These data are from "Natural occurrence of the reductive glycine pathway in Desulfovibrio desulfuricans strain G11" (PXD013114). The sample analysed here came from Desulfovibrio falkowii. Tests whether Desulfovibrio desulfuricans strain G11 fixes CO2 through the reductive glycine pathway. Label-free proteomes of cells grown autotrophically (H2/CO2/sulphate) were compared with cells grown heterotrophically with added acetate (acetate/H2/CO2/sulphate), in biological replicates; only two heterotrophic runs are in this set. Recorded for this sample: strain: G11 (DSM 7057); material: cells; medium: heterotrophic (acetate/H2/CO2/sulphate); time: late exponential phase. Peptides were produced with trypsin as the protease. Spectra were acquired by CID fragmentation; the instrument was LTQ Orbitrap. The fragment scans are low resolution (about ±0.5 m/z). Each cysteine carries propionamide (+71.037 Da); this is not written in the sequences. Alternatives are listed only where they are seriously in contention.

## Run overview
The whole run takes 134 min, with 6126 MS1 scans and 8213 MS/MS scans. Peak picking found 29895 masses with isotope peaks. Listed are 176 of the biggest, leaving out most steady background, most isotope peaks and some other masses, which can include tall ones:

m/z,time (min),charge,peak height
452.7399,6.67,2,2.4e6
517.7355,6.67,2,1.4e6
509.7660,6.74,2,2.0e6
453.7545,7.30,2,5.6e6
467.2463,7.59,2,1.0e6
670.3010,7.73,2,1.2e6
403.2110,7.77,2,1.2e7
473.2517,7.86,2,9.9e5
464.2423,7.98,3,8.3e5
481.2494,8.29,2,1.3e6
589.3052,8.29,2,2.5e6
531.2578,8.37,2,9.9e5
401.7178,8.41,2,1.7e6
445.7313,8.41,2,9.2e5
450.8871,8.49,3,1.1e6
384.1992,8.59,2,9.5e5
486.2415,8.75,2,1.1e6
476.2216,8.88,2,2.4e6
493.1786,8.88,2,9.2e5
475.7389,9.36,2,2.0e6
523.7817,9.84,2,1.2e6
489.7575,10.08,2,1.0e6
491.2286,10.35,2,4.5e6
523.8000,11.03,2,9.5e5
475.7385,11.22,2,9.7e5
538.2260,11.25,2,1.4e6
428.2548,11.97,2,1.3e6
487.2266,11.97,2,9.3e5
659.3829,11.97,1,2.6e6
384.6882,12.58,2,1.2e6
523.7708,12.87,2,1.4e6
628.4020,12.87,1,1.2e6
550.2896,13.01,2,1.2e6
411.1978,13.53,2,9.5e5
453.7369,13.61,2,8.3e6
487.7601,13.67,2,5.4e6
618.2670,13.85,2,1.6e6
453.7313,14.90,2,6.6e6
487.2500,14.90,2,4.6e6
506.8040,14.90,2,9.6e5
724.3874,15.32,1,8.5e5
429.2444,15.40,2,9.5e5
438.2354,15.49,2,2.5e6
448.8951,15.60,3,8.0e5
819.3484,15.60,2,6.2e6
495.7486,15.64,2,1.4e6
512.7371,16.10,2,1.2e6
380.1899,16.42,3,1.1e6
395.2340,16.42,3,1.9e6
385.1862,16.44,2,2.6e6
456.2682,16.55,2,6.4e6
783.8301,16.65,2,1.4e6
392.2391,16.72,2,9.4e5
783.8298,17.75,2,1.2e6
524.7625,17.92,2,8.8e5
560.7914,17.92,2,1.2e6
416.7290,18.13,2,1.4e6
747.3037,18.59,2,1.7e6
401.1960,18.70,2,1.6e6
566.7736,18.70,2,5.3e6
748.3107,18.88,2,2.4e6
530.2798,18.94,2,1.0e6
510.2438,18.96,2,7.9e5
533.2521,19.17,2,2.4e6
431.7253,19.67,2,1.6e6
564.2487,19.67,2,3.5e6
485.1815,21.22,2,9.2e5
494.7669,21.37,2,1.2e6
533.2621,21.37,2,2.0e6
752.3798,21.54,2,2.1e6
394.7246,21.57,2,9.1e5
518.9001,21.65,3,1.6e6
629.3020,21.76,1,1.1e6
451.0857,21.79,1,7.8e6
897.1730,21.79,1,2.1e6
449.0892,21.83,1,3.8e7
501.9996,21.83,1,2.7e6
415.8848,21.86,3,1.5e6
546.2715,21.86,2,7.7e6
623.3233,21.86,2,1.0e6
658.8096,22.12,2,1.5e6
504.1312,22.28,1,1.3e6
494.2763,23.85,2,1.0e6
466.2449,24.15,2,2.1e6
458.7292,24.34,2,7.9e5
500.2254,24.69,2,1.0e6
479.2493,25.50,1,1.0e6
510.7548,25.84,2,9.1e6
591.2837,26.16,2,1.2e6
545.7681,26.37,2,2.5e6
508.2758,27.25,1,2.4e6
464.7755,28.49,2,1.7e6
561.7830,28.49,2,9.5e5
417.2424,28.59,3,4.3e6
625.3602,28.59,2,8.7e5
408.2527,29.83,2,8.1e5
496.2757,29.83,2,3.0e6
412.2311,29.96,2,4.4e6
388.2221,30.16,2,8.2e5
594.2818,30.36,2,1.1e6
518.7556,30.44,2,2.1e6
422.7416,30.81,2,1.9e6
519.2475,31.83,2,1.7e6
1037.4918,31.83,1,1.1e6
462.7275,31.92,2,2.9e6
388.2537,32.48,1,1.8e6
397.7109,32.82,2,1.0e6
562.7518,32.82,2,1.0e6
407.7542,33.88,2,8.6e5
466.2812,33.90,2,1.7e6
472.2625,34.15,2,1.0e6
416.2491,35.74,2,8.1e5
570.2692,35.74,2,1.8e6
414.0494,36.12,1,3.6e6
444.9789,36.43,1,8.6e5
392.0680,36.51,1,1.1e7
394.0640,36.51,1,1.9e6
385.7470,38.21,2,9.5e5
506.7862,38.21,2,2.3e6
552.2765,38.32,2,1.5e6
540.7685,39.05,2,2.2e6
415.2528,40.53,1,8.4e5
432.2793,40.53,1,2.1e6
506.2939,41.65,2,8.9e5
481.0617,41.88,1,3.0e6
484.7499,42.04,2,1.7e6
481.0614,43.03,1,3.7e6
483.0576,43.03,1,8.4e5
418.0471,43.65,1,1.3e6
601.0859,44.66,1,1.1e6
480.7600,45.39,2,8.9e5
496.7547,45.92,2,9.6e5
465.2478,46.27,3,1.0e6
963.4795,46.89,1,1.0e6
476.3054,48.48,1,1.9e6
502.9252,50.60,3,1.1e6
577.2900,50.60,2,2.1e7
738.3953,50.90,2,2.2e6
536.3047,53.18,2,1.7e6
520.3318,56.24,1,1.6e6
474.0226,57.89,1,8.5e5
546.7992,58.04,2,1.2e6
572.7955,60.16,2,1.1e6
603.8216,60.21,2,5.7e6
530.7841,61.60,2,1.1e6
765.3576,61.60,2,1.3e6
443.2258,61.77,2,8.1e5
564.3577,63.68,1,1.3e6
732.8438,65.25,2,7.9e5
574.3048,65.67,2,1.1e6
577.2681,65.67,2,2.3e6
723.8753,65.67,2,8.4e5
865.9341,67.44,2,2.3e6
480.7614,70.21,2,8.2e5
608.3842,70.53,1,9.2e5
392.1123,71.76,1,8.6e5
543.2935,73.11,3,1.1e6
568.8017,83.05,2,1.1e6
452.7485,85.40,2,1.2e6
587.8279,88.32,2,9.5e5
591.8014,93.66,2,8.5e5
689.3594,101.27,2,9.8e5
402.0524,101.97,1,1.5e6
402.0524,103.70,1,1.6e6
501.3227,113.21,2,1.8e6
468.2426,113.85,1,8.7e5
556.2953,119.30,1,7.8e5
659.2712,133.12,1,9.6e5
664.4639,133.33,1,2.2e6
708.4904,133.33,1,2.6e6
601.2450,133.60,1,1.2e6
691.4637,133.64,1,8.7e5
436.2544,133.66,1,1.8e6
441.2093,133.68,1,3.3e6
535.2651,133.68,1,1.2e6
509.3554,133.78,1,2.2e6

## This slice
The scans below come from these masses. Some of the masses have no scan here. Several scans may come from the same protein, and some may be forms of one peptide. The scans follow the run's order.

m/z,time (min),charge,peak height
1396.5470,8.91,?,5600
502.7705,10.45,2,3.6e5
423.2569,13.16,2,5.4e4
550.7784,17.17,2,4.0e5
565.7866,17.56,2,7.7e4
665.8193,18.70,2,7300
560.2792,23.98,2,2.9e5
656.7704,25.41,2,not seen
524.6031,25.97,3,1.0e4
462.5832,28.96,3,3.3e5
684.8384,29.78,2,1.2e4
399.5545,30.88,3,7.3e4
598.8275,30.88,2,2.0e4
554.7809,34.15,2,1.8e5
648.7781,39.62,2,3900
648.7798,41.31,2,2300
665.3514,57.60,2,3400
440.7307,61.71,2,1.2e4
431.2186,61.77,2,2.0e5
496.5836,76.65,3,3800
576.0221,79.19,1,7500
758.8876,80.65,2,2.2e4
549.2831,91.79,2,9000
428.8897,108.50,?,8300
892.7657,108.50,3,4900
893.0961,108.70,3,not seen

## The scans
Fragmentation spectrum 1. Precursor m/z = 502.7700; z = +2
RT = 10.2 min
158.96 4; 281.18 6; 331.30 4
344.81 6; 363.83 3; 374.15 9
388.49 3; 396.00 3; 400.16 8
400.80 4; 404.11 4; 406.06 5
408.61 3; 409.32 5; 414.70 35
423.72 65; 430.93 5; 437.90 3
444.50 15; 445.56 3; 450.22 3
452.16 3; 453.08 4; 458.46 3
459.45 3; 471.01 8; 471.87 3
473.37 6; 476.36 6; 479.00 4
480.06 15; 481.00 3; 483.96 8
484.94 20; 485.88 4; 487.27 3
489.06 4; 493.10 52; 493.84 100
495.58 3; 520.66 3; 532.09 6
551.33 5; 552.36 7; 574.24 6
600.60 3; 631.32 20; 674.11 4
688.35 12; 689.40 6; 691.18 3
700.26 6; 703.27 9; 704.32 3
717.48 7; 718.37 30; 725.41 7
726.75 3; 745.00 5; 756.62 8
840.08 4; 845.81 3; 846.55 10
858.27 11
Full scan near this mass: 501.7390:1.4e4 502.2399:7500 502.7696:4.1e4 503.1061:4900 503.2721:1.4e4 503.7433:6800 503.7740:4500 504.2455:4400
Peptide: SAQSGTAAALK
Posterior probability: 99%
Peak labels:
158.96	b2
331.30	y3
374.15	b4
414.70	y9-H2O++
423.72	y9++
473.37	y5
493.84	precursor-H2O++
532.09	b6
574.24	y6
631.32	y7
718.37	y8
846.55	y9
858.27	b10

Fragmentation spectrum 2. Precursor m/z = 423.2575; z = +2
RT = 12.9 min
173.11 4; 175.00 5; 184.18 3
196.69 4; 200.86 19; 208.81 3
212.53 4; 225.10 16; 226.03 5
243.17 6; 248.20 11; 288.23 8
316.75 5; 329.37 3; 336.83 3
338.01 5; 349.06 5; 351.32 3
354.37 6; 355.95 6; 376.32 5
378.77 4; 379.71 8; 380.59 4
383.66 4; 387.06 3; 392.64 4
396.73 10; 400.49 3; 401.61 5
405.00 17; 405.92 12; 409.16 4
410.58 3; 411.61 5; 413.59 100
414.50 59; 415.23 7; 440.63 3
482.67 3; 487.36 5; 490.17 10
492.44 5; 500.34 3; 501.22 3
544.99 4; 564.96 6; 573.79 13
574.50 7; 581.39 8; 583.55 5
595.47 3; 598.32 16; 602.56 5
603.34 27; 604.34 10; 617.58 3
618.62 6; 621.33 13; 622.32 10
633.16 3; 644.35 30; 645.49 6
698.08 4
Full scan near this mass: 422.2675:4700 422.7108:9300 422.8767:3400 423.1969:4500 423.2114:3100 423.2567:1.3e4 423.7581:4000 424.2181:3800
Peptide: NKLLETK
Posterior probability: 75%
Peak labels:
225.10	b2-H2O
243.17	b2
248.20	y2
490.17	y4
581.39	b5-NH3
598.32	b5
603.34	y5
604.34	y5 iso1

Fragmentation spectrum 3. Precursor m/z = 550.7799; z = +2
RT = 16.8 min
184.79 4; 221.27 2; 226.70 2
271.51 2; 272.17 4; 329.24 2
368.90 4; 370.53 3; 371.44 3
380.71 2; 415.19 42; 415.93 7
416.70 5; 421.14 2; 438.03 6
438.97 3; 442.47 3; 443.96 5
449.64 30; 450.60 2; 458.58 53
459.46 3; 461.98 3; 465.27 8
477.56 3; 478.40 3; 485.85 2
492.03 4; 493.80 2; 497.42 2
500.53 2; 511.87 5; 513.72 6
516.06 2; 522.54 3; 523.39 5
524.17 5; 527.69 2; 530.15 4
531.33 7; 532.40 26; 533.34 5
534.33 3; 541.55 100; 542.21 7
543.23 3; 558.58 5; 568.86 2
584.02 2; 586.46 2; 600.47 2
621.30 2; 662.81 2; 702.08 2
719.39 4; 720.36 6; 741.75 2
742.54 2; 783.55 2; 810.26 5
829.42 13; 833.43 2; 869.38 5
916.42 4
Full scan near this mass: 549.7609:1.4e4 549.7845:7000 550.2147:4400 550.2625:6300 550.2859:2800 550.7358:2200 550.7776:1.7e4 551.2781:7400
Peptide: LASPCGPTAGR
Posterior probability: 99%
Peak labels:
272.17	b3
415.19	y8++
449.64	y9-H2O++
458.58	y9++
541.55	precursor-H2O++
829.42	y8
869.38	b9
916.42	y9

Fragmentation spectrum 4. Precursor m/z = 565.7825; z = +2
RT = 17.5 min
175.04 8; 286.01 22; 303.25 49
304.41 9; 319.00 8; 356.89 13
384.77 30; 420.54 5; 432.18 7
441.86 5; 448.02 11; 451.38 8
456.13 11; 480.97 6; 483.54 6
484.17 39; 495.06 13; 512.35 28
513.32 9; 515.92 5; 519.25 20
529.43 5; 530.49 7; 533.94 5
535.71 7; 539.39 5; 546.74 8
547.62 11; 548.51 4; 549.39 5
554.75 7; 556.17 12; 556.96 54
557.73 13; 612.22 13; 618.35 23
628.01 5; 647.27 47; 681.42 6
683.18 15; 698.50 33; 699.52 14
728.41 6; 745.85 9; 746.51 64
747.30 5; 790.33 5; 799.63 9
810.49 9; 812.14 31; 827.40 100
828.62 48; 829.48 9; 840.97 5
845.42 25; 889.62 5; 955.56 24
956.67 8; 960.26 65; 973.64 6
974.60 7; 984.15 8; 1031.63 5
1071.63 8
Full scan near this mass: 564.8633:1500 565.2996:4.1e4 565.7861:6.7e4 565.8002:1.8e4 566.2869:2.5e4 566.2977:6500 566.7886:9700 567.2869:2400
Peptide: VADVVQAEGDK
Posterior probability: 90%
Peak labels:
286.01	b3
319.00	y3
448.02	y4
456.13	a5
484.17	b5
519.25	y5
556.96	precursor-H2O++
612.22	b6
647.27	y6
683.18	b7
746.51	y7
812.14	b8
845.42	y8
960.26	y9

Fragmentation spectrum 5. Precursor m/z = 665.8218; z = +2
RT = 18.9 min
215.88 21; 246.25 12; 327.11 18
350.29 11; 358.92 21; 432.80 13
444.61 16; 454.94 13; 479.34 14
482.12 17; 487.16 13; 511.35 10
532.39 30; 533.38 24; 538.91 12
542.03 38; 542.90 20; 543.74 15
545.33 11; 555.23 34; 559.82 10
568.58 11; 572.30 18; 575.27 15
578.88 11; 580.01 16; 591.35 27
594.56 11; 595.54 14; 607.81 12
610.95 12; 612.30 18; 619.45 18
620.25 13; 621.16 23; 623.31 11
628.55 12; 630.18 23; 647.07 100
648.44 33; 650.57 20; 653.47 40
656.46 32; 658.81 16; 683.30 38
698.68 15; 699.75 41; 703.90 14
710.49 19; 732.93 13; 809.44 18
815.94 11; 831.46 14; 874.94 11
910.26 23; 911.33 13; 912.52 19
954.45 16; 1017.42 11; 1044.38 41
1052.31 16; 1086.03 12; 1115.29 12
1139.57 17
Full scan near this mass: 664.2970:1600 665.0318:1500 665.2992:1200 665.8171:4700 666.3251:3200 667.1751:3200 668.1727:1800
Peptide: NTANDAQEQLAR
Posterior probability: 90%
Peak labels:
215.88	b2
358.92	y3
487.16	y4
656.46	precursor-H2O++
1044.38	y9
1115.29	y10

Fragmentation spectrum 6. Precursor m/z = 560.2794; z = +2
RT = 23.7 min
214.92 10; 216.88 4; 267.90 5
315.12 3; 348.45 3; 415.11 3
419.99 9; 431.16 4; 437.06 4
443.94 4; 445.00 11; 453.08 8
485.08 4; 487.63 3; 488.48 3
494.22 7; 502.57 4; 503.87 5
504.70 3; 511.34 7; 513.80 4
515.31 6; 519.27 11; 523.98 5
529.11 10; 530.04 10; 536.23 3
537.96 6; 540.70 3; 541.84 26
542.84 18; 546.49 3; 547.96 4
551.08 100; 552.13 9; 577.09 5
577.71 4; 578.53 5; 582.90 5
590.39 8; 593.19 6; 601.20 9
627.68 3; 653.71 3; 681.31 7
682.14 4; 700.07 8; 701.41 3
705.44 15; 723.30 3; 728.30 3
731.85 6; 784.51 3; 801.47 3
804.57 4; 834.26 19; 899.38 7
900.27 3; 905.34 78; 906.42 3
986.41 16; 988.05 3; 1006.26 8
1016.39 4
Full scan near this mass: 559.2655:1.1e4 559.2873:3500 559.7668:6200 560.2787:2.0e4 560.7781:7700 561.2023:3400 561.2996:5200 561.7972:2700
Peptide: LTAEDAVSGEK
Posterior probability: 99%
Peak labels:
214.92	b2
267.90	b3-H2O
315.12	y3-H2O
415.11	b4
419.99	y4
519.27	y5
530.04	b5
551.08	precursor-H2O++
601.20	b6
705.44	y7
834.26	y8
905.34	y9
906.42	y9 iso1
1006.26	y10

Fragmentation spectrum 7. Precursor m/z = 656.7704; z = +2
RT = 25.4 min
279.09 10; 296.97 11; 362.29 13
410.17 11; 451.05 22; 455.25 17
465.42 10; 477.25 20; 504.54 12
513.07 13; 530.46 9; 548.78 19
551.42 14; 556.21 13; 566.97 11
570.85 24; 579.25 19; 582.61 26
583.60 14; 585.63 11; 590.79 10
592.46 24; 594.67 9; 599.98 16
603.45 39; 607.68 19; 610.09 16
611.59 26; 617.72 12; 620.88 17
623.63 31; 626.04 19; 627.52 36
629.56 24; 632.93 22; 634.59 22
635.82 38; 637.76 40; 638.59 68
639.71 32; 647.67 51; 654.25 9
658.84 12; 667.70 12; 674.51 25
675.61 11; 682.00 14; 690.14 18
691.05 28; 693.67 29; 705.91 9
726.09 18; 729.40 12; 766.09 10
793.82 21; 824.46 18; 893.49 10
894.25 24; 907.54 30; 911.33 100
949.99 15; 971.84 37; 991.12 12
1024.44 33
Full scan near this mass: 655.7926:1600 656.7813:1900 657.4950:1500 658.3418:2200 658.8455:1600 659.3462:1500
Peptide: NCISNMQM[+15.9949]ER
Posterior probability: 90%
Peak labels:
451.05	y3
579.25	y4
599.98	y9++
603.45	b5
647.67	precursor-H2O++
824.46	y6
911.33	y7
1024.44	y8

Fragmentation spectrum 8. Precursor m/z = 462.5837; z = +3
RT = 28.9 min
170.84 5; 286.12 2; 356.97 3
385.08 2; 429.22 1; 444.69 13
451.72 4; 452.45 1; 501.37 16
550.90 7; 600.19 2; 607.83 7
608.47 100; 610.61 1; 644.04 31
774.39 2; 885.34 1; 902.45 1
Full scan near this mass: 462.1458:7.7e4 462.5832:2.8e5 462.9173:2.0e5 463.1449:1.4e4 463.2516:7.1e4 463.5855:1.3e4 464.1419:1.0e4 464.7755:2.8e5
Compared with scan 4, the neutral mass is about 255.18 Da heavier. Recurring here: that scan's b3. Moved by the same mass: that scan's y5 to 774.39 (y7 here), y6 to 902.45 (y8 here).
Peptide: VADVVQAEGDKVR
Posterior probability: 99%
Peak labels:
286.12	b3
451.72	y8++
501.37	y9++
550.90	y10++
608.47	y11++
644.04	y12++
774.39	y7
902.45	y8

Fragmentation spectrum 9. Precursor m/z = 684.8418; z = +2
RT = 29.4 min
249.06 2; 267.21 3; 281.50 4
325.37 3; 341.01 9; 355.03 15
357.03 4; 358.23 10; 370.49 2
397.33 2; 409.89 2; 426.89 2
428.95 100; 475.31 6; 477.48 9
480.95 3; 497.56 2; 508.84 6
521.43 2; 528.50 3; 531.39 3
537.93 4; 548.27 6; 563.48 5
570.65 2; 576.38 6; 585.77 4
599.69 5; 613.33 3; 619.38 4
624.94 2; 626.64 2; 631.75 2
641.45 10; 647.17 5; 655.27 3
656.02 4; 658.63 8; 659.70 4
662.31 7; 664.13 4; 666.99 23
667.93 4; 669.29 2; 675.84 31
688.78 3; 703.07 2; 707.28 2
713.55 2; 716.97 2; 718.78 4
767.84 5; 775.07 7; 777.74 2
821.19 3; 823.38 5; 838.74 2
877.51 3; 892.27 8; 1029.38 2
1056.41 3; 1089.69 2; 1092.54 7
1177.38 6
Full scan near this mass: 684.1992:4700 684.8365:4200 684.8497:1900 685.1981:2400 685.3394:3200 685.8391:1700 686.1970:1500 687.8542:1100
Peptide: IYSETLNASQSR
Posterior probability: 90%
Peak labels:
249.06	a2
475.31	b4-H2O
477.48	y4
548.27	y5
576.38	b5-H2O
662.31	y6
675.84	precursor-H2O++
707.28	b6
892.27	b8
1092.54	y10

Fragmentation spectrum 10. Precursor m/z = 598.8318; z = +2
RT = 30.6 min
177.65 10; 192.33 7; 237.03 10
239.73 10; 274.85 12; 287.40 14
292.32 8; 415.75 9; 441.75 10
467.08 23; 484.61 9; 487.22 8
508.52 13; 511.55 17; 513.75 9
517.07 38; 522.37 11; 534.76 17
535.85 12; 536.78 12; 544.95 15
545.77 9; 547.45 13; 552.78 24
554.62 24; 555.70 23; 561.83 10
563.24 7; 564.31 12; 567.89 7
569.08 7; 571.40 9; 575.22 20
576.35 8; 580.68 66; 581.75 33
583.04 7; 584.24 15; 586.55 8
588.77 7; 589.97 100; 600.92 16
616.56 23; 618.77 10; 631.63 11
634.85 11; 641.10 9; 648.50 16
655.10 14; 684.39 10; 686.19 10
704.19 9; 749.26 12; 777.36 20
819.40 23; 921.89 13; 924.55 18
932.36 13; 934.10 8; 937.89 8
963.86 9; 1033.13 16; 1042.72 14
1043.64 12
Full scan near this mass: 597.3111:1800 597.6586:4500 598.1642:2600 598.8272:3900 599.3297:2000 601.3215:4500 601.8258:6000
Peptide: YTLDKQTLSK
Posterior probability: 99%
Peak labels:
237.03	a2
517.07	y9++ or b9-H2O++
589.97	precursor-H2O++
749.26	b6
819.40	y7
932.36	y8

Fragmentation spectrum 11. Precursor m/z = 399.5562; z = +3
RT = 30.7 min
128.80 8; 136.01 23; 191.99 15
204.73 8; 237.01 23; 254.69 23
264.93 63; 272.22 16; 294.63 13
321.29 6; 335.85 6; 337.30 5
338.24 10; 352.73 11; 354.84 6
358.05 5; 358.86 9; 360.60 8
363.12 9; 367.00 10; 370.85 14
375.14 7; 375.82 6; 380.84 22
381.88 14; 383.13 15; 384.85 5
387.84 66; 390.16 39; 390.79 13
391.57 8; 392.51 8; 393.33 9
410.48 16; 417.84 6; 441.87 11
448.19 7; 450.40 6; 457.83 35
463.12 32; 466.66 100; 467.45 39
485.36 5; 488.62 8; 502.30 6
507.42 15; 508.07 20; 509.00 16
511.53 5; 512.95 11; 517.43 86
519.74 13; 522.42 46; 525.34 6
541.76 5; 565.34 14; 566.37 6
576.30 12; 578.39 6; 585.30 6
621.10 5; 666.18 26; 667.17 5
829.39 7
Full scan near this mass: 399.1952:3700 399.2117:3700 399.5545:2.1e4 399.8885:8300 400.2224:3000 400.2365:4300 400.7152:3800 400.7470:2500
Peptide: YTLDKQTLSK
Posterior probability: 99%
Peak labels:
136.01	imm Y
237.01	a2
264.93	b2
352.73	y6++
375.14	b6++
410.48	y7++
448.19	y4
466.66	y8++
517.43	y9++
576.30	y5

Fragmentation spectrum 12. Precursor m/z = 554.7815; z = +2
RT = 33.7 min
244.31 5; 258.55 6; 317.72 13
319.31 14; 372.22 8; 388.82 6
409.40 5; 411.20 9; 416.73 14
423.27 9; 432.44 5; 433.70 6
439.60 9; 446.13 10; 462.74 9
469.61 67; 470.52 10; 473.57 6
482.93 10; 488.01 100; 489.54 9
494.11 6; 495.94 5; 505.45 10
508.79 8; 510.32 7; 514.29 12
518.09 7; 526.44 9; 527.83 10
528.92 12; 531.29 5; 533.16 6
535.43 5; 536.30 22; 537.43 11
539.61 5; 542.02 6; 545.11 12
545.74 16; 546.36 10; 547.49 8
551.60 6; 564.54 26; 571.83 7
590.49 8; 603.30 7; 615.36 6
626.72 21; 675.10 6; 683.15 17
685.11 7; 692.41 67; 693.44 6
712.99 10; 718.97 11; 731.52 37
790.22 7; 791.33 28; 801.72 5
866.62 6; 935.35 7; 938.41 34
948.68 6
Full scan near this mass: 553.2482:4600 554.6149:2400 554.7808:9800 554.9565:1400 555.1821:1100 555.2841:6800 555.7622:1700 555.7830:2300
Peptide: VAFVQCAGSR
Posterior probability: 99%
Peak labels:
319.31	y3
372.22	y4-H2O
469.61	y8++
505.45	y9++
545.11	b5
545.74	precursor-H2O++
692.41	y6
693.44	y6 iso1
790.22	b7
791.33	y7
938.41	y8

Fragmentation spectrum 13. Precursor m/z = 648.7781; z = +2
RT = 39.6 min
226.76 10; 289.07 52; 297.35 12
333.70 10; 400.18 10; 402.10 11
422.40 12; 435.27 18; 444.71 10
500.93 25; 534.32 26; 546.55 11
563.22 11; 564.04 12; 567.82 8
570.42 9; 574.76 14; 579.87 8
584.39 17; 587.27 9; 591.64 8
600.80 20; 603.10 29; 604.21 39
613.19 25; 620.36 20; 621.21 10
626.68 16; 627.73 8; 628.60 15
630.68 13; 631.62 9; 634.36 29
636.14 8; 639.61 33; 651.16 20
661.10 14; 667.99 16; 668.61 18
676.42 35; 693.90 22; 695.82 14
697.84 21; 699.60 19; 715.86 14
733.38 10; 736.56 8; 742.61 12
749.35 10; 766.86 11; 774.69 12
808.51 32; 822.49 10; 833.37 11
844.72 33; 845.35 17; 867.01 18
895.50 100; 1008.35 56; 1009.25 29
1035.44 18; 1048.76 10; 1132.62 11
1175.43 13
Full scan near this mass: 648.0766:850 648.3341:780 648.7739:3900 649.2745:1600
Relative to scan 7, this peptide measures about 15.98 Da lighter. Recurring here: scan 7's b5. Moved by the same mass: scan 7's y3 to 435.27, y4 to 563.22, y6 to 808.51, y7 to 895.50, y8 to 1008.35.
Peptide: NCISNMQMER
Posterior probability: 99%
Peak labels:
289.07	b2
402.10	b3
435.27	y3
563.22	y4
591.64	y9++
603.10	b5
639.61	precursor-H2O++
808.51	y6
845.35	b7-NH3
895.50	y7
1008.35	y8
1009.25	y8 iso1

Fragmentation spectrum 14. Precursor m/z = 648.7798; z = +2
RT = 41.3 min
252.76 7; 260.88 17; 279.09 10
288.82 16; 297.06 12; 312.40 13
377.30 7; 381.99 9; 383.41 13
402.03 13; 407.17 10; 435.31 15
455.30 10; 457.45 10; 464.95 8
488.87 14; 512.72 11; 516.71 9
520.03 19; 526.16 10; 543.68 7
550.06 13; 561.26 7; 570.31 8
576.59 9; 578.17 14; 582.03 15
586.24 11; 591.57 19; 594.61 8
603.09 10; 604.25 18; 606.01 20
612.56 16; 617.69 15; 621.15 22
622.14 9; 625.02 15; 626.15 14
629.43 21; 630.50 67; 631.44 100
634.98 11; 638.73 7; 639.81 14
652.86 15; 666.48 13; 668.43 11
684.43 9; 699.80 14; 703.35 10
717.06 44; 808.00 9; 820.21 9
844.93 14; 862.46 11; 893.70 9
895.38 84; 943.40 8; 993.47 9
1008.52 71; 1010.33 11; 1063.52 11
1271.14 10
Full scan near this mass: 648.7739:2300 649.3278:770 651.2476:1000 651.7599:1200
The same precursor as scan 13, but 2 min later. The peaks in common include scan 13's b3, b5, y3, y7 and y8.
Peptide: NCISNMQMER
Posterior probability: 99%
Peak labels:
402.03	b3
435.31	y3
586.24	b5-NH3
603.09	b5
639.81	precursor-H2O++
862.46	b7
895.38	y7
993.47	b8
1008.52	y8

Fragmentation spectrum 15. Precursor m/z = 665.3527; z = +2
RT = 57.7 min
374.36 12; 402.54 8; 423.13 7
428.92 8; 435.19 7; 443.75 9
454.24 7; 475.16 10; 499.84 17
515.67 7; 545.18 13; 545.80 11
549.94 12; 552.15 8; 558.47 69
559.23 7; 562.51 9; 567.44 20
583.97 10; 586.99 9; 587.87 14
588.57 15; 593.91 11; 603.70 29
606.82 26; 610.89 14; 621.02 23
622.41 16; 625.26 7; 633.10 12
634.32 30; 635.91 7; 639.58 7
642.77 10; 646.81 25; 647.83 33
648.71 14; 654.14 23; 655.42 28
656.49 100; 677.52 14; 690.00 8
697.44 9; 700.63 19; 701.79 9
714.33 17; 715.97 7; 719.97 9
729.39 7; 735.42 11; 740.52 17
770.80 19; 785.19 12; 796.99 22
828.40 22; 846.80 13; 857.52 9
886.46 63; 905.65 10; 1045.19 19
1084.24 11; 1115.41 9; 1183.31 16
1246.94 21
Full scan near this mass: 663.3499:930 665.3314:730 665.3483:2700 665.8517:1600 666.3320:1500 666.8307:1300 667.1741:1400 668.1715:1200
Peptide: DVTQGDLINGAVK
Posterior probability: 98%
Peak labels:
374.36	y4
443.75	y9++
558.47	y11++
656.49	precursor-H2O++
714.33	y7
729.39	b7
886.46	y9
1084.24	b11
1115.41	y11
1183.31	b12

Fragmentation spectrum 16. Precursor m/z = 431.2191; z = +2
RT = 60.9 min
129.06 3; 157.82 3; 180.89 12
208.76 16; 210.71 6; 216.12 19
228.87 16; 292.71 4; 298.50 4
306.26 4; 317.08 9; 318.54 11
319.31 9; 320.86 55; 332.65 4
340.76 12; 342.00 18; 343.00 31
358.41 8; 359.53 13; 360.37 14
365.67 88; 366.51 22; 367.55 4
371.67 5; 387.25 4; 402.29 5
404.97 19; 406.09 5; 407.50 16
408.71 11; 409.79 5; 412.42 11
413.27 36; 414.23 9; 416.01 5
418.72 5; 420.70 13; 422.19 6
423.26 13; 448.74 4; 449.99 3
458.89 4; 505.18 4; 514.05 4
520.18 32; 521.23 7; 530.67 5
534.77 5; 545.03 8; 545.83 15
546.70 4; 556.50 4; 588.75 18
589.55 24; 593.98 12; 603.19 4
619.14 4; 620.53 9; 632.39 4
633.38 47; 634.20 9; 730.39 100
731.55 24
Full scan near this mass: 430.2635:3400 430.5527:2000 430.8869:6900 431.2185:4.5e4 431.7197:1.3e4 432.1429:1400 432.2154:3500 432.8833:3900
Peptide: MPLDVMR
Posterior probability: 70%
Peak labels:
228.87	b2
317.08	y5++
342.00	b3
365.67	y6++
404.97	y3
406.09	y3 iso1
520.18	y4
521.23	y4 iso1
633.38	y5
634.20	y5 iso1
730.39	y6
731.55	y6 iso1

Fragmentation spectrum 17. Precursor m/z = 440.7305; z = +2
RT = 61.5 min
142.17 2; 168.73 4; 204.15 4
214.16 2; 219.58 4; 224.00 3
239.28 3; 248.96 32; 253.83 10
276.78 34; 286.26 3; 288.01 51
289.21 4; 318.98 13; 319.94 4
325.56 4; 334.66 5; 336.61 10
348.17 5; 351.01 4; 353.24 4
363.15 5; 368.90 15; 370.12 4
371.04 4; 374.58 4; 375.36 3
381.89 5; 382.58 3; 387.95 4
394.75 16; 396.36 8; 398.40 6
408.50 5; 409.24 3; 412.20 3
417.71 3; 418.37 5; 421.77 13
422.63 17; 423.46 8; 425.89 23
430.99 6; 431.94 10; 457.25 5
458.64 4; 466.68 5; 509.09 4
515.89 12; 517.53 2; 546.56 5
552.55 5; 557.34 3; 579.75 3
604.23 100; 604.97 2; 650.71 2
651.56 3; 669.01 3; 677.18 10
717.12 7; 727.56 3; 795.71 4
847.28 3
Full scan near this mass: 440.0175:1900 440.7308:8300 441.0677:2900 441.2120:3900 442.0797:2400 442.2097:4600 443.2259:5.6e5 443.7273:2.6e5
Peptide: YIWVDGK
Posterior probability: 98%
Peak labels:
204.15	y2
248.96	a2
276.78	b2
318.98	y3
431.94	precursor-H2O++
604.23	y5
677.18	b5

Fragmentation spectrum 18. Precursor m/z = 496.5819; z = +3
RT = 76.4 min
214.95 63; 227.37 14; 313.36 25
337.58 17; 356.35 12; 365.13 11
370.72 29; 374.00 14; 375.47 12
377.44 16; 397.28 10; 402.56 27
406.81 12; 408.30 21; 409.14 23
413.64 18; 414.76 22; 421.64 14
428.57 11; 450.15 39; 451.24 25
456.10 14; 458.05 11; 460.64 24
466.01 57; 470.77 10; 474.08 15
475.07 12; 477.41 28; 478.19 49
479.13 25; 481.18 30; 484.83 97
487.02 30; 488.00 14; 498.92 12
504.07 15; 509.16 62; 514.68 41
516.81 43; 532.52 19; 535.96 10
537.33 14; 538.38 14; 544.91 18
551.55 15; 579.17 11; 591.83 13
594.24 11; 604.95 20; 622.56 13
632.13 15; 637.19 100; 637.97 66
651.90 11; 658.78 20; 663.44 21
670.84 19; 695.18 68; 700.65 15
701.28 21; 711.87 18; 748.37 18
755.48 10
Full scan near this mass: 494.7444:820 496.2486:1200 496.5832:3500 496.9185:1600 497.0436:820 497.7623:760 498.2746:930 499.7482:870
Peptide: VDANASGPLFFHGR
Posterior probability: 95%
Peak labels:
214.95	b2
466.01	y8++
487.02	b10++
509.16	y9++
544.91	y10++
637.19	y12++
663.44	y5
695.18	y13++

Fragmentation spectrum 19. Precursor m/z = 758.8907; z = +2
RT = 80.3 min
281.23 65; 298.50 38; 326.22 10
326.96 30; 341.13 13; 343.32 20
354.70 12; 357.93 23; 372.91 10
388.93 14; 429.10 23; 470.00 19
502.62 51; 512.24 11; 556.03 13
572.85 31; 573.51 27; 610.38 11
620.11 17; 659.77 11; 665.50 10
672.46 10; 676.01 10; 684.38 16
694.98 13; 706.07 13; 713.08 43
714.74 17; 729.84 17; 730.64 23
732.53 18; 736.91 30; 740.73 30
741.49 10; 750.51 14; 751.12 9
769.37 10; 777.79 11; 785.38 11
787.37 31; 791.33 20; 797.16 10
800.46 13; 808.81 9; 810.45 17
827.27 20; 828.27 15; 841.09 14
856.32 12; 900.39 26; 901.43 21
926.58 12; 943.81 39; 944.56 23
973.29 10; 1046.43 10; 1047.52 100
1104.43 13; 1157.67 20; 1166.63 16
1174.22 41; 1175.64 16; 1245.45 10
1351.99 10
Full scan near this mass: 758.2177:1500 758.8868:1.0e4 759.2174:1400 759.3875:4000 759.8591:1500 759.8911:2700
Peptide: VAGNQFLDVTEAPR
Posterior probability: 99%
Peak labels:
326.22	y3-NH3
343.32	y3
470.00	b5
573.51	y5
672.46	y6
769.37	y7-H2O
787.37	y7
827.27	b8-H2O
900.39	y8
926.58	b9-H2O
1047.52	y9
1157.67	y10-H2O or b11-NH3
1175.64	y10
1245.45	b12

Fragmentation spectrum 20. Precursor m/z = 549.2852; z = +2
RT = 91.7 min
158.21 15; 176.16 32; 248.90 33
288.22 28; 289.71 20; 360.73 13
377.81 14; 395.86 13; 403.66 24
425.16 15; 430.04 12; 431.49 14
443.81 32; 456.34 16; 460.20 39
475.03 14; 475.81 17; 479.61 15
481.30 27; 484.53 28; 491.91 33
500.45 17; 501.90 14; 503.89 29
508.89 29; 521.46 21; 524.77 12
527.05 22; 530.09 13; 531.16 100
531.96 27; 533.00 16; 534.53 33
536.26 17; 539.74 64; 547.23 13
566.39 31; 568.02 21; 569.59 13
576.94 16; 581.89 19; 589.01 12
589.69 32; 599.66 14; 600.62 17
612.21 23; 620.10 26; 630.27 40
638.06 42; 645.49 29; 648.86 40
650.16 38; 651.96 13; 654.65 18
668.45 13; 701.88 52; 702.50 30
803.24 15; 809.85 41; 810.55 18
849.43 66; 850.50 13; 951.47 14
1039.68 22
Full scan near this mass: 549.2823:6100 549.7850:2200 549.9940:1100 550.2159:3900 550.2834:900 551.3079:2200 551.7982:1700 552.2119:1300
Peptide: FTFIEGDIR
Posterior probability: 99%
Peak labels:
248.90	b2
288.22	y2
425.16	y7++
460.20	y4
475.81	y8++
638.06	b5
702.50	y6
849.43	y7
850.50	y7 iso1

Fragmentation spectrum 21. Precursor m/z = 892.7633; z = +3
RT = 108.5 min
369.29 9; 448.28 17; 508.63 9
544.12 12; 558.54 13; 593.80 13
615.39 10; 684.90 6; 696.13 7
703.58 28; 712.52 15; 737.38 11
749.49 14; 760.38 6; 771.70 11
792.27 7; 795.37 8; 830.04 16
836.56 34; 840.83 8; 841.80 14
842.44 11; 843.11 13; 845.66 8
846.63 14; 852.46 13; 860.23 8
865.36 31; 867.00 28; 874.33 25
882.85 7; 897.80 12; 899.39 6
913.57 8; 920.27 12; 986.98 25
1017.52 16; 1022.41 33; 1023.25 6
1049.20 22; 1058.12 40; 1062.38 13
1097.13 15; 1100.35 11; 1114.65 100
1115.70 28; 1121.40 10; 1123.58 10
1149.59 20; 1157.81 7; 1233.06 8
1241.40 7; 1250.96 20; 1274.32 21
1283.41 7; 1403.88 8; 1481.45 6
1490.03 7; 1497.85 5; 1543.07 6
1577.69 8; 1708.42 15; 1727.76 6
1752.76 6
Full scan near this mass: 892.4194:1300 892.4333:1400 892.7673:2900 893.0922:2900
Peptide: CQNSKLEAAVAQSEQQGEAALSDAR with an M+1 precursor
Posterior probability: 99%
Peak labels:
448.28	y4
558.54	b10++
593.80	b11++
615.39	y6-NH3 or b5-NH3
703.58	y7
830.04	b15++
874.33	b7
913.57	b17-H2O++
986.98	b18++
1017.52	y10
1022.41	b19++ or y20++
1049.20	b20-H2O++
1058.12	b20++
1114.65	b21++
1250.96	y24++ or b24++

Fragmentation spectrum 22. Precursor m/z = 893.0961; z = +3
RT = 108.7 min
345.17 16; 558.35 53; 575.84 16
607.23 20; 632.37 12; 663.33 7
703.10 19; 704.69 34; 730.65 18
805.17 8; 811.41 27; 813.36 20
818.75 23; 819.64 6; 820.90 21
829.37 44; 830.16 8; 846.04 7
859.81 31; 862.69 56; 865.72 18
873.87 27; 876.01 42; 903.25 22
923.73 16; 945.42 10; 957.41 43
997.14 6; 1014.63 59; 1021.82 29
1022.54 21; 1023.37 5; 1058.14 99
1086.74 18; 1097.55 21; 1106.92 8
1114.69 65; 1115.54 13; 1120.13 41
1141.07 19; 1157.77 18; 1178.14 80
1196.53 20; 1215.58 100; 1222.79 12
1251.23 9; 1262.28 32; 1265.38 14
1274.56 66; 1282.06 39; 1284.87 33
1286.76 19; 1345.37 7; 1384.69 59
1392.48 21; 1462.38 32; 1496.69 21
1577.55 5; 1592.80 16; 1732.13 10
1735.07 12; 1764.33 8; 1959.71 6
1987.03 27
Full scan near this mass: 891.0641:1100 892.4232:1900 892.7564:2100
Peptide: CQNSKLEAAVAQSEQQGEAALSDAR with an M+2 precursor
Posterior probability: 99%
Peak labels:
558.35	b10++
632.37	y6 or b5
703.10	y7
820.90	b15-H2O++
865.72	y17++
945.42	b8
1022.54	y20++ or b19++
1058.14	b20++
1086.74	y21++
1097.55	b10-H2O
1114.69	b21++
1215.58	b23++
1251.23	y24++ or b24++
1274.56	y12

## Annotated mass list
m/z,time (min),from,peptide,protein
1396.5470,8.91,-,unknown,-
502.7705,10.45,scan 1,SAQSGTAAALK,FAD-dependent oxidoreductase (A0ABQ0E4D7)
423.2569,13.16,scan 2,NKLLETK (uncertain),-
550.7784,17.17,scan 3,LASPCGPTAGR,FAD-dependent oxidoreductase (A0ABQ0E4D7)
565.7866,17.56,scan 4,VADVVQAEGDK,FAD-dependent oxidoreductase (A0ABQ0E4D7)
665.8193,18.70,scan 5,NTANDAQEQLAR,S41 family peptidase (A0ABQ0E9B2)
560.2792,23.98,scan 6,LTAEDAVSGEK,FAD-dependent oxidoreductase (A0ABQ0E4D7)
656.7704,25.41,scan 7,NCISNMQM[+15.9949]ER,FAD-dependent oxidoreductase (A0ABQ0E4D7)
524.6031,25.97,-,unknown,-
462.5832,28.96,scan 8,VADVVQAEGDKVR,FAD-dependent oxidoreductase (A0ABQ0E4D7)
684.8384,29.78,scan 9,IYSETLNASQSR,Lipoprotein (A0ABQ0ECJ4)
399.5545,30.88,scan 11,YTLDKQTLSK,FAD-dependent oxidoreductase (A0ABQ0E4D7)
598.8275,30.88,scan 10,YTLDKQTLSK,FAD-dependent oxidoreductase (A0ABQ0E4D7)
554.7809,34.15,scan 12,VAFVQCAGSR,FAD-dependent oxidoreductase (A0ABQ0E4D7)
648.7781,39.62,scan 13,NCISNMQMER,FAD-dependent oxidoreductase (A0ABQ0E4D7)
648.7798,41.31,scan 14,NCISNMQMER,FAD-dependent oxidoreductase (A0ABQ0E4D7)
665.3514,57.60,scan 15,DVTQGDLINGAVK,S41 family peptidase (A0ABQ0E9B2)
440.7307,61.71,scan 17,YIWVDGK,ilvE
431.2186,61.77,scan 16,MPLDVMR (uncertain),"FAD-dependent oxidoreductase (A0ABQ0E4D7), if the peptide is right"
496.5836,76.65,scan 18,VDANASGPLFFHGR,Homoserine dehydrogenase (A0ABQ0EC32)
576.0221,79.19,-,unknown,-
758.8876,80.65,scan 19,VAGNQFLDVTEAPR,FAD-dependent oxidoreductase (A0ABQ0E4D7)
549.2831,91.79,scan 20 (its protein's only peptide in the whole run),FTFIEGDIR,SDR family oxidoreductase (A0ABQ0EBD9) (rests on one peptide)
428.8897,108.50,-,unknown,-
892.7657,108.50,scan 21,CQNSKLEAAVAQSEQQGEAALSDAR with an M+1 precursor,-
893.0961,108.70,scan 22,CQNSKLEAAVAQSEQQGEAALSDAR with an M+2 precursor,-

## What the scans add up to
- Scans 1, 3, 4, 6, 7, 8, 10, 11, 12, 13, 14 and 19: 9 peptides of FAD-dependent oxidoreductase (Defa_00580, A0ABQ0E4D7). These scans cover residues 144-153, 159-172, 205-225, 238-247, 312-335 and 393-403 of its 411 residues. Scan 16 may belong here too.
- Scans 5 and 15: 2 peptides of S41 family peptidase (Defa_16380, A0ABQ0E9B2). These scans cover residues 62-74 and 409-420 of its 443 residues.